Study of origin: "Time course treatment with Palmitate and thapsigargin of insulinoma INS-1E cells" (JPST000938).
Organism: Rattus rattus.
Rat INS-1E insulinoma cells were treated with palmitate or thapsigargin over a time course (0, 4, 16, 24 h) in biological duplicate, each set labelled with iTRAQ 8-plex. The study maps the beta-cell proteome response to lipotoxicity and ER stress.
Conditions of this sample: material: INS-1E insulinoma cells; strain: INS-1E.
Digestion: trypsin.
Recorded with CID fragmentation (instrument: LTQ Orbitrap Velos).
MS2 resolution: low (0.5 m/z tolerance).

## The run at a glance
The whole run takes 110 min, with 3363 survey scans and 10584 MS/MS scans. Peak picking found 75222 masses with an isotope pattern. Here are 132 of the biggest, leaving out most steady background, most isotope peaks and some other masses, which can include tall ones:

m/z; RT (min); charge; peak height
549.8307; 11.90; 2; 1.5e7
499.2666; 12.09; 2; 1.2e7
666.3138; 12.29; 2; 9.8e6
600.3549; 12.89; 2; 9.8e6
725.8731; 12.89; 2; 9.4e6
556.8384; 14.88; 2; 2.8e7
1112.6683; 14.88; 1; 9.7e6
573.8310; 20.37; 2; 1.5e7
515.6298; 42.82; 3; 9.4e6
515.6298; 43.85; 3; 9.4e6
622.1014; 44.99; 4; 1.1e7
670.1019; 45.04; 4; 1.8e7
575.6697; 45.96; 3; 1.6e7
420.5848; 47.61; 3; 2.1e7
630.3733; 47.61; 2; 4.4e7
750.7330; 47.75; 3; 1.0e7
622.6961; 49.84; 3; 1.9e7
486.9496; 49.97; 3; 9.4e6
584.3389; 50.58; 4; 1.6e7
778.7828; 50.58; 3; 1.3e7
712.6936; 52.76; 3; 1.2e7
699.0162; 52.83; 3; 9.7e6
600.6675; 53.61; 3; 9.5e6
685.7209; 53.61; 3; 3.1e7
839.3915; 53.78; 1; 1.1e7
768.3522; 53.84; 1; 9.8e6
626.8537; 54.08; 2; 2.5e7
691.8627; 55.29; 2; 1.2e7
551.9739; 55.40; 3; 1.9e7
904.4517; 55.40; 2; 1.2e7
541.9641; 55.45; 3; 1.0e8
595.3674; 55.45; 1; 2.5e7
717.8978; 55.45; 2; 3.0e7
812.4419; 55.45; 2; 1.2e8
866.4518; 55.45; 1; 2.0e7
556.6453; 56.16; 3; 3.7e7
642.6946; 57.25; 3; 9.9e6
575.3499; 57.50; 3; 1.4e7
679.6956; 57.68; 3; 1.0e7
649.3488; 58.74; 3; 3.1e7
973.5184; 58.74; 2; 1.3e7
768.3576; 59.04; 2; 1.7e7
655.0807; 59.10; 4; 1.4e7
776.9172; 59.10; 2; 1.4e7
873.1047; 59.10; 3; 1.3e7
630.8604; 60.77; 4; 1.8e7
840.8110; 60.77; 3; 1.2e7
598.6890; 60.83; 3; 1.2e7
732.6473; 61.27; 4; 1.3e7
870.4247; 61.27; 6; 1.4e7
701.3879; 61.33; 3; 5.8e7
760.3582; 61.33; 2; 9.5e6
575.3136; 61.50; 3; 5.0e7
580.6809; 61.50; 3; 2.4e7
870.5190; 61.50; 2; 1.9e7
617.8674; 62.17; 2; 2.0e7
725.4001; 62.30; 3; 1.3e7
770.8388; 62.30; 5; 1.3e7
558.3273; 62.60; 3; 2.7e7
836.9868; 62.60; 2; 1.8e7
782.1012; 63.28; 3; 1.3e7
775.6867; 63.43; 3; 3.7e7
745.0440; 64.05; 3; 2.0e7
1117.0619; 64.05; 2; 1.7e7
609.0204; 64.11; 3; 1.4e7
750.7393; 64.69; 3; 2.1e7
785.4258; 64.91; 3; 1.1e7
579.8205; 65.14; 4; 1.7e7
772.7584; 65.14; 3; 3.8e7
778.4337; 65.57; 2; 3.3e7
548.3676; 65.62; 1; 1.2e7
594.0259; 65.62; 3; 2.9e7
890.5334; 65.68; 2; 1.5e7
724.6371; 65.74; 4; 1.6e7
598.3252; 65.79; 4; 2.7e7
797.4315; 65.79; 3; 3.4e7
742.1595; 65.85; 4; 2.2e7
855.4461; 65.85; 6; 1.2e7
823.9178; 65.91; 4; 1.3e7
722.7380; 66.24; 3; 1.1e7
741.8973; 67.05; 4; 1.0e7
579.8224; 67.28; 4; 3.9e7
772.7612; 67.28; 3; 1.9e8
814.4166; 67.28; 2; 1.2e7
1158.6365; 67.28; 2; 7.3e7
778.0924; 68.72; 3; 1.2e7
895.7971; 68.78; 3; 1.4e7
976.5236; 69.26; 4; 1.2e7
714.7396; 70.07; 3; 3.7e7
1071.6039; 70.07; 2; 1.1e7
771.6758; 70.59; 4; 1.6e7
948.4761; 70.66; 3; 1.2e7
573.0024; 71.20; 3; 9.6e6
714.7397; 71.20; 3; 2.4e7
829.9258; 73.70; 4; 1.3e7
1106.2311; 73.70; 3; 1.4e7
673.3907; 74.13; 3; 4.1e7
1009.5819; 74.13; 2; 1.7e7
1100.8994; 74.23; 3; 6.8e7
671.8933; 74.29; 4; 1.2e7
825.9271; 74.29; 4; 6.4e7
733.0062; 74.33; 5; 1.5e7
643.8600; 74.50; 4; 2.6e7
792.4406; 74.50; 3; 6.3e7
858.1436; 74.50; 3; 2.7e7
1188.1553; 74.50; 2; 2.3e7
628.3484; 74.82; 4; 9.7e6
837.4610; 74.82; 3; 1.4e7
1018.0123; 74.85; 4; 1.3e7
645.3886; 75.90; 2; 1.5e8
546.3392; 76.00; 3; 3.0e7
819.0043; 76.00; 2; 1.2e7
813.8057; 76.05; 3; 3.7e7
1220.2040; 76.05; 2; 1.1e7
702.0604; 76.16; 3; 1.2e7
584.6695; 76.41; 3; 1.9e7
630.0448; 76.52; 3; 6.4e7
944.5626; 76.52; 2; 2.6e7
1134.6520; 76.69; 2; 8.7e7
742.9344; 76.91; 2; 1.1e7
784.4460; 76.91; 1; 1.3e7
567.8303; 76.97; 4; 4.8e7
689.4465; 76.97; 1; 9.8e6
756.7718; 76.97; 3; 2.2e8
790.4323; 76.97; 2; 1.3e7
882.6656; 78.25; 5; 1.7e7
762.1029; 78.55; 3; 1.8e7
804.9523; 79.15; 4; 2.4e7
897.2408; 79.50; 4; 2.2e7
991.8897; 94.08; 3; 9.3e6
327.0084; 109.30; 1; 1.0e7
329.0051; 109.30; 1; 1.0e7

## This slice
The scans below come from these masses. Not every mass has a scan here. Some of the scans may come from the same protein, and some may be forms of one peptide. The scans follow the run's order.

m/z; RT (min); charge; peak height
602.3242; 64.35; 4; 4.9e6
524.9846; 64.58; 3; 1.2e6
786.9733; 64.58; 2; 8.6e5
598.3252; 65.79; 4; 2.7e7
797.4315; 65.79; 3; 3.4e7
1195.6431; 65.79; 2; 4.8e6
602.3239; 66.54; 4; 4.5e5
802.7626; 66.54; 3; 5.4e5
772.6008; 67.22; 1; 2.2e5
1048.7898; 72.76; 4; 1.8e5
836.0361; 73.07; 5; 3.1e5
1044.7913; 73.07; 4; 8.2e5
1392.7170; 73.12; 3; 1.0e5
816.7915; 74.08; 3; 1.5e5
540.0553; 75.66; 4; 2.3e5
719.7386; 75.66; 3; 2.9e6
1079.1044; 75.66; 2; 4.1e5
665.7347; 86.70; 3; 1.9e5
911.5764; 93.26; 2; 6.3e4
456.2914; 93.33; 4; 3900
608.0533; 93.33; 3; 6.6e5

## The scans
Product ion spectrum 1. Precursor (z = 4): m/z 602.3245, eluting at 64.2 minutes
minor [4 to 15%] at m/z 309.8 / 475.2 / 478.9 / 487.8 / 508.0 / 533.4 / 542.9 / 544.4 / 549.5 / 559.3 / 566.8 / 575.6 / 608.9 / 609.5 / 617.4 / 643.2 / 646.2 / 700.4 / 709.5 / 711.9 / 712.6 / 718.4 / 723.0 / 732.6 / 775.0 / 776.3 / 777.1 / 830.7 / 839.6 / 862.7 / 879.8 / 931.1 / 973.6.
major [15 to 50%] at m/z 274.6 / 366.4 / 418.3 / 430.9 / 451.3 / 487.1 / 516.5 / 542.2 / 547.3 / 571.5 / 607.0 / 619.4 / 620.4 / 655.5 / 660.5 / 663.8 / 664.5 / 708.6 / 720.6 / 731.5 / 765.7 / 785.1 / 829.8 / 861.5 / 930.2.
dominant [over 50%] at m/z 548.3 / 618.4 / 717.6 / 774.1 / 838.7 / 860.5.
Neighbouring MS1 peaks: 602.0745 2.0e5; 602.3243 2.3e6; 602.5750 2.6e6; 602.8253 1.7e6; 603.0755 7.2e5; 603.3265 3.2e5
Call: (itraq8)-LEALELNEC(cam)IDH(ox)TPK(itraq8) (moderate, 70%); something unlisted (very low, 30%)
Protein: Glutathione S-transferase omega-1 (Gsto1, Q9Z339, Rattus norvegicus), if the peptide is right
Annotated peaks: 451.3 is y1; 548.3 is y2; 660.5 is y8²⁺; 717.6 is y9²⁺; 478.9 is y9³⁺; 774.1 is y10²⁺; 838.7 is y11²⁺; 663.8 is y14³⁺; 418.3 is b1; 547.3 is b2; 618.4 is b3; 731.5 is b4; 860.5 is b5; 430.9 is b5²⁺; 973.6 is b6; 544.4 is b7²⁺; 608.9 is b8²⁺; 879.8 is b12²⁺; 930.2 is b13²⁺; 549.5 is y2 13C; 619.4 is b3 13C; 732.6 is b4 13C; 861.5 is b5 13C

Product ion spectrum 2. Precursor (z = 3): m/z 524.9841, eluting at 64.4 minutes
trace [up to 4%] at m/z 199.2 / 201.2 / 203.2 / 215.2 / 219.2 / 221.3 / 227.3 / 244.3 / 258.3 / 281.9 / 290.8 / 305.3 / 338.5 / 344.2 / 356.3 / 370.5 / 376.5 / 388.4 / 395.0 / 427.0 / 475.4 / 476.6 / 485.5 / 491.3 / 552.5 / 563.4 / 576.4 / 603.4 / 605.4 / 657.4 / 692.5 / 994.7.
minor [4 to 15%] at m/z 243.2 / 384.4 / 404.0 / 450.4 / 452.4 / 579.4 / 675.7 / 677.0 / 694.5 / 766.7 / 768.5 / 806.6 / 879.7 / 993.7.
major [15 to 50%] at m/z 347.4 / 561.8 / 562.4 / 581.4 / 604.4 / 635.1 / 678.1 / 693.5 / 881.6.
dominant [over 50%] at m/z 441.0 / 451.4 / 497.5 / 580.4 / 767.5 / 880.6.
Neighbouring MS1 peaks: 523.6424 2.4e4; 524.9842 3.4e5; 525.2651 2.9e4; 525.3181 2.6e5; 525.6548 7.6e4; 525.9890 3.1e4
Call: (itraq8)-ADLYILEK(itraq8) (very high, 99%)
Protein: Transcription elongation factor, mitochondrial (Tefm, Q4KM51, Rattus norvegicus)
Annotated peaks: 451.4 is y1; 580.4 is y2; 290.8 is y2²⁺; 693.5 is y3; 347.4 is y3²⁺; 806.6 is y4; 404.0 is y4²⁺; 485.5 is y5²⁺; 491.3 is b2; 604.4 is b3; 767.5 is b4; 384.4 is b4²⁺; 880.6 is b5; 441.0 is b5²⁺; 993.7 is b6; 497.5 is b6²⁺; 561.8 is b7²⁺; 395.0 is y4-H2O²⁺; 576.4 is a3; 452.4 is y1 13C; 581.4 is y2 13C; 605.4 is b3 13C; 694.5 is y3 13C; 768.5 is b4 13C; 881.6 is b5 13C; 994.7 is b6 13C

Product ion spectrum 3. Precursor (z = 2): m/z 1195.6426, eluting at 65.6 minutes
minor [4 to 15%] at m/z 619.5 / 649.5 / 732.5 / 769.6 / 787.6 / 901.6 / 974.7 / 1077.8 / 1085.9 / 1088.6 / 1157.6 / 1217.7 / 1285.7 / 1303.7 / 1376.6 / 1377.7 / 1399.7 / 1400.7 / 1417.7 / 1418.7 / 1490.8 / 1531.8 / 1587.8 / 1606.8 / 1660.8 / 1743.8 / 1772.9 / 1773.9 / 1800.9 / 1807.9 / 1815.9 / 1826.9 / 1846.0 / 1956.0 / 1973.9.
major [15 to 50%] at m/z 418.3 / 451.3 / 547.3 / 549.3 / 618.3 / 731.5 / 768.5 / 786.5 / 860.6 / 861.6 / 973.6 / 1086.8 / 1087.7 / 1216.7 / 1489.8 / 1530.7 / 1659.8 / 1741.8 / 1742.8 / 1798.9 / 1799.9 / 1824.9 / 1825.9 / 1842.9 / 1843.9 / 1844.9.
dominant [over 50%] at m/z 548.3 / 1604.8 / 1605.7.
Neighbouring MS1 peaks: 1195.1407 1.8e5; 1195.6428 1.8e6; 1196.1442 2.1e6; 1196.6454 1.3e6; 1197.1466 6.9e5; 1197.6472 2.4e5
Call: (itraq8)-LEALELNEC(cam)IDHTPK(itraq8) (very high, 99%)
Protein: Glutathione S-transferase omega-1 (Gsto1, Q9Z339, Rattus norvegicus)
Annotated peaks: 451.3 is y1; 548.3 is y2; 649.5 is y3; 786.5 is y4; 901.6 is y5; 1303.7 is y8; 1417.7 is y9; 1530.7 is y10; 1659.8 is y11; 1772.9 is y12; 1843.9 is y13; 418.3 is b1; 547.3 is b2; 618.3 is b3; 731.5 is b4; 860.6 is b5; 973.6 is b6; 1216.7 is b8; 1376.6 is b9; 1489.8 is b10; 1604.8 is b11; 1741.8 is b12; 1842.9 is b13; 768.5 is y4-H2O; 1157.6 is y7-NH3; 1285.7 is y8-H2O; 1399.7 is y9-H2O; 1956.0 is y14-NH3; 1587.8 is b11-NH3; 1824.9 is b13-H2O; 1825.9 is b13-NH3 or y13-H2O; 549.3 is y2 13C; 619.5 is b3 13C; 732.5 is b4 13C; 769.6 is y4-H2O 13C; 787.6 is y4 13C; 861.6 is b5 13C; 974.7 is b6 13C; 1217.7 is b8 13C; 1377.7 is b9 13C; 1418.7 is y9 13C; 1490.8 is b10 13C; 1531.8 is y10 13C; 1605.7 is b11 13C; 1660.8 is y11 13C; 1742.8 is b12 13C; 1773.9 is y12 13C; 1844.9 is y13 13C

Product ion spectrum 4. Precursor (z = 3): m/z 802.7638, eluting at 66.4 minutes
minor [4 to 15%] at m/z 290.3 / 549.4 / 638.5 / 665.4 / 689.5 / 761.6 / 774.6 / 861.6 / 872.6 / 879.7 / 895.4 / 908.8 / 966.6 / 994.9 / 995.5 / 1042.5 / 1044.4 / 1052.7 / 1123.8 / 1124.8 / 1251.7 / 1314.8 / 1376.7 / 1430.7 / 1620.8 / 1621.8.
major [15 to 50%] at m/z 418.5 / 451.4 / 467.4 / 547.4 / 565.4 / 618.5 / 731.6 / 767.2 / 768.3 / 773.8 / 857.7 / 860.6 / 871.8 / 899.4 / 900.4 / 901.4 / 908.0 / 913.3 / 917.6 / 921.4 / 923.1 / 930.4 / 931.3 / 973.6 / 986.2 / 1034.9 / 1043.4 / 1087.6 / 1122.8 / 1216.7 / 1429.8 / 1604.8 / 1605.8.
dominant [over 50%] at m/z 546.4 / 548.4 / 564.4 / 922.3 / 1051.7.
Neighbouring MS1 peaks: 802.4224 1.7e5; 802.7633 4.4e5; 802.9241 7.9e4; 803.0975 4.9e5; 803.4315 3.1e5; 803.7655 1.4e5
Against scan 3, this peptide measures about 16.00 Da heavier. Recurring here: scan 3's b3, b4, b5, b6, b8, b9, b11 and y1. Shifted by that mass: that scan's y2 to 564.4, y3 to 665.4, y5 to 917.6.
Call: (itraq8)-LEALELNEC(cam)IDHTP(ox)K(itraq8) (moderate, 75%); something unlisted (very low, 25%)
Protein: Glutathione S-transferase omega-1 (Gsto1, Q9Z339, Rattus norvegicus), if the peptide is right
Annotated peaks: 451.4 is y1; 564.4 is y2; 665.4 is y3; 917.6 is y5; 773.8 is y10²⁺; 895.4 is y12²⁺; 994.9 is y14²⁺; 418.5 is b1; 618.5 is b3; 731.6 is b4; 860.6 is b5; 973.6 is b6; 1087.6 is b7; 1216.7 is b8; 1376.7 is b9; 1604.8 is b11; 871.8 is b12²⁺; 922.3 is b13²⁺; 546.4 is y2-H2O; 986.2 is y14-H2O²⁺; 565.4 is y2 13C; 861.6 is b5 13C; 1605.8 is b11 13C

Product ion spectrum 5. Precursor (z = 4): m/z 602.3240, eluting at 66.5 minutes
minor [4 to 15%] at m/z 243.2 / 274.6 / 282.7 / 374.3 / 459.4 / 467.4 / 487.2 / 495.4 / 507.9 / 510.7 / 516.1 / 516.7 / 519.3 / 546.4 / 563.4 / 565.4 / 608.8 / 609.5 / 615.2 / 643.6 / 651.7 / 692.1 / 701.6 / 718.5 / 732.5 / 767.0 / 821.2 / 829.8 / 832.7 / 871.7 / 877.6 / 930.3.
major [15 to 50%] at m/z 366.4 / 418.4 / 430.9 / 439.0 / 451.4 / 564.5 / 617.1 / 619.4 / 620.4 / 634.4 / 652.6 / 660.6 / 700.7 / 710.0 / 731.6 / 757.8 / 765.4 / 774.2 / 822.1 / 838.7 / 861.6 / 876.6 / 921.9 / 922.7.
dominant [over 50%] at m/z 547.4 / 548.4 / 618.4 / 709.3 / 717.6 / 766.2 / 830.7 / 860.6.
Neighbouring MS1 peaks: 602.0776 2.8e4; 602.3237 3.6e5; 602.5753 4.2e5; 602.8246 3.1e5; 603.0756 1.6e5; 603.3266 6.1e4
Relative to scan 3, this peptide measures about 16.00 Da heavier. The peaks in common include that scan's b1, b2, b3, b4, b5 and y1. Moved by the same mass: that scan's y2 to 564.5.
Call: (itraq8)-LEALELNEC(cam)IDHTP(ox)K(itraq8) (moderate, 65%); (itraq8)-LEALELNEC(cam)IDH(ox)TPK(itraq8) (very low, 5%); something unlisted (very low, 30%)
Protein: Glutathione S-transferase omega-1 (Gsto1, Q9Z339, Rattus norvegicus), if the peptide is right
Annotated peaks for the first candidate: 451.4 is y1; 564.5 is y2; 660.6 is y8²⁺; 717.6 is y9²⁺; 774.2 is y10²⁺; 838.7 is y11²⁺; 418.4 is b1; 547.4 is b2; 618.4 is b3; 731.6 is b4; 860.6 is b5; 871.7 is b12²⁺; 546.4 is y2-H2O; 565.4 is y2 13C; 619.4 is b3 13C; 732.5 is b4 13C; 861.6 is b5 13C

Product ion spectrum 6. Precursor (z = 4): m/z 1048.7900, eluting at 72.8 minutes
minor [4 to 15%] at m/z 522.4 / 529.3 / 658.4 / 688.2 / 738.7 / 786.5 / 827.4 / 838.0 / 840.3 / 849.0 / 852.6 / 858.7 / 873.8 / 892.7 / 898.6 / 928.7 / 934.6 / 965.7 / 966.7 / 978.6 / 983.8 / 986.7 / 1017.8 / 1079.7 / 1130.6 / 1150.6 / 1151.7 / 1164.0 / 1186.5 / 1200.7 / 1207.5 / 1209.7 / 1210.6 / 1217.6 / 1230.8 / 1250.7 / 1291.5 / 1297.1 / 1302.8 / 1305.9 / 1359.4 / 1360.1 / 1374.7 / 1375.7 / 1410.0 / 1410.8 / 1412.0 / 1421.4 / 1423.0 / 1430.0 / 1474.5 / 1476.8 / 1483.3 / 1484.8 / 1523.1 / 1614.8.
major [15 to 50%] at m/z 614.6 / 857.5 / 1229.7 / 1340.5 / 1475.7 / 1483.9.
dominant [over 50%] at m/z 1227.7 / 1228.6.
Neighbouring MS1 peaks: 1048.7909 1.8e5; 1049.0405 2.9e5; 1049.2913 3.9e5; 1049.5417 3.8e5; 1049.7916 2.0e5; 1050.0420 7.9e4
Call: unassigned

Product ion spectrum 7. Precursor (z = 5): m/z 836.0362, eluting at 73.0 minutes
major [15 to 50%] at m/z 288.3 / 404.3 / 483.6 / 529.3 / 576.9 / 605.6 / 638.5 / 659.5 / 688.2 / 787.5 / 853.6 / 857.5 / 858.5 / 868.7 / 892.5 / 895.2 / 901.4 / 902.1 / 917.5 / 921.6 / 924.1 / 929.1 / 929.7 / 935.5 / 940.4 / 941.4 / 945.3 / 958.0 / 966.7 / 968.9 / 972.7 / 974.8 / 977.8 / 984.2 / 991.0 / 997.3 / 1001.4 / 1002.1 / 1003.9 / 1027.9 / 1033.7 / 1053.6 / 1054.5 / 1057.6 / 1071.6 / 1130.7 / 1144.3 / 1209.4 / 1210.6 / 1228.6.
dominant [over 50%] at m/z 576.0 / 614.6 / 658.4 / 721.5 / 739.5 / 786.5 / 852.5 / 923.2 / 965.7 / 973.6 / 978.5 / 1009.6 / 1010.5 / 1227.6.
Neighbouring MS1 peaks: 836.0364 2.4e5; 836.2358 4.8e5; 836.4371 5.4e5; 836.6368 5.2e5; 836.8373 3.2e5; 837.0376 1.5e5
Call: (itraq8)-VYATILNAGTNTDGC(cam)K(itraq8)EQGVTFPSGEAQEQLIR (very high, 99%)
Protein: Fatty acid synthase (Fasn, P12785, Rattus norvegicus)
Annotated peaks: 288.3 is y2; 529.3 is y4; 658.4 is y5; 786.5 is y6; 857.5 is y7; 1130.7 is y10; 1227.6 is y11; 614.6 is y11²⁺; 945.3 is y17²⁺; 1009.6 is y25³⁺; 404.3 is b1; 638.5 is b3; 739.5 is b4; 852.5 is b5; 965.7 is b6; 1209.4 is b17²⁺; 659.5 is y5 13C; 787.5 is y6 13C; 853.6 is b5 13C; 858.5 is y7 13C; 966.7 is b6 13C; 1228.6 is y11 13C

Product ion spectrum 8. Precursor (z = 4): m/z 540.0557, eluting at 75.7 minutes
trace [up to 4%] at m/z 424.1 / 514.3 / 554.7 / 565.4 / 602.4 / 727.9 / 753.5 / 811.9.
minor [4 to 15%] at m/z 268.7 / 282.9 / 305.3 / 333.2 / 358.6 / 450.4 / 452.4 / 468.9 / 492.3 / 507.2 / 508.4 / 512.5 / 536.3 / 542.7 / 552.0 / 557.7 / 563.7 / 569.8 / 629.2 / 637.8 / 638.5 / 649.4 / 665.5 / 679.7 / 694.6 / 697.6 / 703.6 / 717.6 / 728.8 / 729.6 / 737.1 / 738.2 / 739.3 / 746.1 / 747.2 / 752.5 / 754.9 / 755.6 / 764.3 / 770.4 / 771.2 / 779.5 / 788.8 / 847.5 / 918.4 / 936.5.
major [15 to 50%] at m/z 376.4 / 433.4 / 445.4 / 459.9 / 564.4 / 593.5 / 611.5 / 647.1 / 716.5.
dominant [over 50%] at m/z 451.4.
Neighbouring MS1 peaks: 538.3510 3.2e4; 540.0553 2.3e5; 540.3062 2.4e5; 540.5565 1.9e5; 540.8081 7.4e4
Call: (itraq8)-AC(cam)IDTALENLSTLK(itraq8) (very high, 99%)
Protein: Fatty acid synthase (Fasn, P12785, Rattus norvegicus)
Annotated peaks: 451.4 is y1; 564.4 is y2; 665.5 is y3; 752.5 is y4; 611.5 is y8²⁺; 697.6 is y10²⁺; 376.4 is b1; 536.3 is b2; 649.4 is b3; 936.5 is b6; 468.9 is b6²⁺; 703.6 is b10²⁺; 694.6 is b10-H2O²⁺; 508.4 is a2; 647.1 is y9²⁺ or b9²⁺; 452.4 is y1 13C; 565.4 is y2 13C; 753.5 is y4 13C

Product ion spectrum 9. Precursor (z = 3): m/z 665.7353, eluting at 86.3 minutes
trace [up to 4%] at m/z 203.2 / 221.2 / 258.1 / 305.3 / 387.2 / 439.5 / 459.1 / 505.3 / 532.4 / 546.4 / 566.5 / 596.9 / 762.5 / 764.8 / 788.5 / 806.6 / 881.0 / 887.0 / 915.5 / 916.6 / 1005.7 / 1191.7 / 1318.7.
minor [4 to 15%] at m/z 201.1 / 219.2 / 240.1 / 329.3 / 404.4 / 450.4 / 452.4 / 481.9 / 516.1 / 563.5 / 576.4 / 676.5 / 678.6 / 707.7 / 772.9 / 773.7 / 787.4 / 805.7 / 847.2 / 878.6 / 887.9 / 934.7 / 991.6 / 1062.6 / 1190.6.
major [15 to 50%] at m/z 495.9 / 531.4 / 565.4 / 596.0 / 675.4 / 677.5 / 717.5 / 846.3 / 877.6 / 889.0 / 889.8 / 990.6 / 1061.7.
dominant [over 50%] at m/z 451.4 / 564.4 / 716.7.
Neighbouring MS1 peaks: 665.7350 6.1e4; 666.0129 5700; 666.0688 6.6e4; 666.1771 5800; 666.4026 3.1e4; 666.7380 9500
Call: (itraq8)-VTAVSDIAEQLLK(itraq8) (very high, 99%)
Protein: Spectrin beta chain, non-erythrocytic 2 (Sptbn2, Q9QWN8, Rattus norvegicus)
Annotated peaks: 451.4 is y1; 564.4 is y2; 677.5 is y3; 805.7 is y4; 934.7 is y5; 1005.7 is y6; 404.4 is b1; 505.3 is b2; 576.4 is b3; 675.4 is b4; 762.5 is b5; 877.6 is b6; 439.5 is b6²⁺; 990.6 is b7; 495.9 is b7²⁺; 1061.7 is b8; 531.4 is b8²⁺; 1190.6 is b9; 596.0 is b9²⁺; 1318.7 is b10; 716.7 is b11²⁺; 772.9 is b12²⁺; 546.4 is y2-H2O; 452.4 is y1 13C; 565.4 is y2 13C; 676.5 is b4 13C; 678.6 is y3 13C; 806.6 is y4 13C; 878.6 is b6 13C; 991.6 is b7 13C; 1062.6 is b8 13C; 1191.7 is b9 13C

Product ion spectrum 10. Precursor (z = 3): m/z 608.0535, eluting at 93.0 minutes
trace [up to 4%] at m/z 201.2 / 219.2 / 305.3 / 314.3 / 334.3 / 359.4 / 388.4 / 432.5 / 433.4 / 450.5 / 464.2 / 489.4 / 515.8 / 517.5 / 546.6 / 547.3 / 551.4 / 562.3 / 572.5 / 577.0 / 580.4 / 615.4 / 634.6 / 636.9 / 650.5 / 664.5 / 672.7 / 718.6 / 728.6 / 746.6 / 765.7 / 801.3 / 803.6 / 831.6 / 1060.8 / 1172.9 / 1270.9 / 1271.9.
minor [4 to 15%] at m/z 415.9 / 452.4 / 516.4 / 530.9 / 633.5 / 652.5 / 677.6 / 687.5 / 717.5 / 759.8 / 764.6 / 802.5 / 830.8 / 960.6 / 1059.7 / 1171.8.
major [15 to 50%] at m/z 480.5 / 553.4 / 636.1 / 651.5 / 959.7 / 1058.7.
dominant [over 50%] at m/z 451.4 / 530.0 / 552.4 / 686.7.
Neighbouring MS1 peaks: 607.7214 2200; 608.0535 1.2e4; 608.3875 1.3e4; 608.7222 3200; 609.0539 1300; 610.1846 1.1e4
Call: (itraq8)-ALDLIEVLVTK(itraq8) (very high, 99%)
Protein: Myb-binding protein 1A (Mybbp1a, O35821, Rattus norvegicus)
Annotated peaks: 451.4 is y1; 552.4 is y2; 651.5 is y3; 764.6 is y4; 717.5 is b4; 415.9 is b5²⁺; 959.7 is b6; 480.5 is b6²⁺; 1058.7 is b7; 530.0 is b7²⁺; 1171.8 is b8; 1270.9 is b9; 636.1 is b9²⁺; 686.7 is b10²⁺; 633.5 is y3-H2O; 746.6 is y4-H2O; 677.6 is b10-H2O²⁺; 452.4 is y1 13C; 634.6 is y3-H2O 13C; 652.5 is y3 13C; 718.6 is b4 13C; 765.7 is y4 13C; 960.6 is b6 13C; 1059.7 is b7 13C; 1172.9 is b8 13C; 1271.9 is b9 13C

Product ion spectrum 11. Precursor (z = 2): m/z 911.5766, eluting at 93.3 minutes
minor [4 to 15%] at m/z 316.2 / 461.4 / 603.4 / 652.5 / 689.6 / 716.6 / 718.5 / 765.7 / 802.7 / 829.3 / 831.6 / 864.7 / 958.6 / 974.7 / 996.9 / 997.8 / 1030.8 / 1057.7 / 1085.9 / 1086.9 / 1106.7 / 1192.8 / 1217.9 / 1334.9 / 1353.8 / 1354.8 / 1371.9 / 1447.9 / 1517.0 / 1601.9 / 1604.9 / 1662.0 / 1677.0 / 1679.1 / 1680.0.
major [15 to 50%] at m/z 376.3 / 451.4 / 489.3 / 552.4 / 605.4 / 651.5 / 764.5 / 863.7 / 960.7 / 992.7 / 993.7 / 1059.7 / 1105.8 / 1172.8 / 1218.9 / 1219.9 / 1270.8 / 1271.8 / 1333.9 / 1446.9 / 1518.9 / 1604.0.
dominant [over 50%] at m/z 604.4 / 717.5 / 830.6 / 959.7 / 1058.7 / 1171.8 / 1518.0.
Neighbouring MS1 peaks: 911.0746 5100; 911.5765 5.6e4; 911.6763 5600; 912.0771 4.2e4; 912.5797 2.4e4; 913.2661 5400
Same neutral mass as scan 10, at another charge and at about the same time. The peaks in common include scan 10's b6, b7, b8, b9, y1, y2, y3 and y4.
Call: (itraq8)-ALDLIEVLVTK(itraq8) (very high, 99%)
Protein: Myb-binding protein 1A (Mybbp1a, O35821, Rattus norvegicus)
Annotated peaks: 451.4 is y1; 552.4 is y2; 651.5 is y3; 764.5 is y4; 863.7 is y5; 992.7 is y6; 1105.8 is y7; 1218.9 is y8; 1333.9 is y9; 1446.9 is y10; 376.3 is b1; 489.3 is b2; 604.4 is b3; 717.5 is b4; 830.6 is b5; 959.7 is b6; 1058.7 is b7; 1171.8 is b8; 1270.8 is b9; 1371.9 is b10; 974.7 is y6-H2O; 1353.8 is b10-H2O; 461.4 is a2; 689.6 is a4; 802.7 is a5; 605.4 is b3 13C; 652.5 is y3 13C; 718.5 is b4 13C; 765.7 is y4 13C; 831.6 is b5 13C; 864.7 is y5 13C; 960.7 is b6 13C; 993.7 is y6 13C; 1059.7 is b7 13C; 1106.7 is y7 13C; 1172.8 is b8 13C; 1219.9 is y8 13C; 1271.8 is b9 13C; 1334.9 is y9 13C; 1354.8 is b10-H2O 13C; 1447.9 is y10 13C

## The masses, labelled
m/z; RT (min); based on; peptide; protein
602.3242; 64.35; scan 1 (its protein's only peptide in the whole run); (itraq8)-LEALELNEC(cam)IDH(ox)TPK(itraq8) (uncertain); Gsto1, if the peptide is right (rests on one peptide)
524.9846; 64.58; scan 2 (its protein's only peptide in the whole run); (itraq8)-ADLYILEK(itraq8); Tefm (rests on one peptide)
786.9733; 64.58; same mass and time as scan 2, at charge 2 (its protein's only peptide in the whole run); (itraq8)-ADLYILEK(itraq8); Tefm (rests on one peptide)
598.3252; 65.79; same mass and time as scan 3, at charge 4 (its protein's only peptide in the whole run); (itraq8)-LEALELNEC(cam)IDHTPK(itraq8); Gsto1 (rests on one peptide)
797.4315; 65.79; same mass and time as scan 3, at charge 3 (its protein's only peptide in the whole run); (itraq8)-LEALELNEC(cam)IDHTPK(itraq8); Gsto1 (rests on one peptide)
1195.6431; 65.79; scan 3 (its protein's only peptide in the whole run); (itraq8)-LEALELNEC(cam)IDHTPK(itraq8); Gsto1 (rests on one peptide)
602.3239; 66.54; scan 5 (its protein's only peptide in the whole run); (itraq8)-LEALELNEC(cam)IDHTP(ox)K(itraq8) (uncertain); Gsto1, if the peptide is right (rests on one peptide)
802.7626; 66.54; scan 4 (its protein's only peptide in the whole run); (itraq8)-LEALELNEC(cam)IDHTP(ox)K(itraq8) (uncertain); Gsto1, if the peptide is right (rests on one peptide)
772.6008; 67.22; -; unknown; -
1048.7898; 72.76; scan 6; unknown; -
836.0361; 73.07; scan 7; (itraq8)-VYATILNAGTNTDGC(cam)K(itraq8)EQGVTFPSGEAQEQLIR; Fasn
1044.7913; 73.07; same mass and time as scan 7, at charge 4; (itraq8)-VYATILNAGTNTDGC(cam)K(itraq8)EQGVTFPSGEAQEQLIR; Fasn
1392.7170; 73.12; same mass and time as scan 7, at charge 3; (itraq8)-VYATILNAGTNTDGC(cam)K(itraq8)EQGVTFPSGEAQEQLIR; Fasn
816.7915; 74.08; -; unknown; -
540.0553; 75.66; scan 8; (itraq8)-AC(cam)IDTALENLSTLK(itraq8); Fasn
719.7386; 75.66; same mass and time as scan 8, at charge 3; (itraq8)-AC(cam)IDTALENLSTLK(itraq8); Fasn
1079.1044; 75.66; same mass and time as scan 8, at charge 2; (itraq8)-AC(cam)IDTALENLSTLK(itraq8); Fasn
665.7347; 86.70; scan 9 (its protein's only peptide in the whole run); (itraq8)-VTAVSDIAEQLLK(itraq8); Sptbn2 (rests on one peptide)
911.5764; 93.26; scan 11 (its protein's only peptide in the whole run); (itraq8)-ALDLIEVLVTK(itraq8); Mybbp1a (rests on one peptide)
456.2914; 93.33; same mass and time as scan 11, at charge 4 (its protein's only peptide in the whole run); (itraq8)-ALDLIEVLVTK(itraq8); Mybbp1a (rests on one peptide)
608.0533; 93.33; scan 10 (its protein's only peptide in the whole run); (itraq8)-ALDLIEVLVTK(itraq8); Mybbp1a (rests on one peptide)

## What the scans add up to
- Scans 7 and 8: 2 peptides of Fatty acid synthase (Fasn, P12785, Rattus norvegicus). These scans cover residues 242-274 and 1221-1234 of its 2505 residues.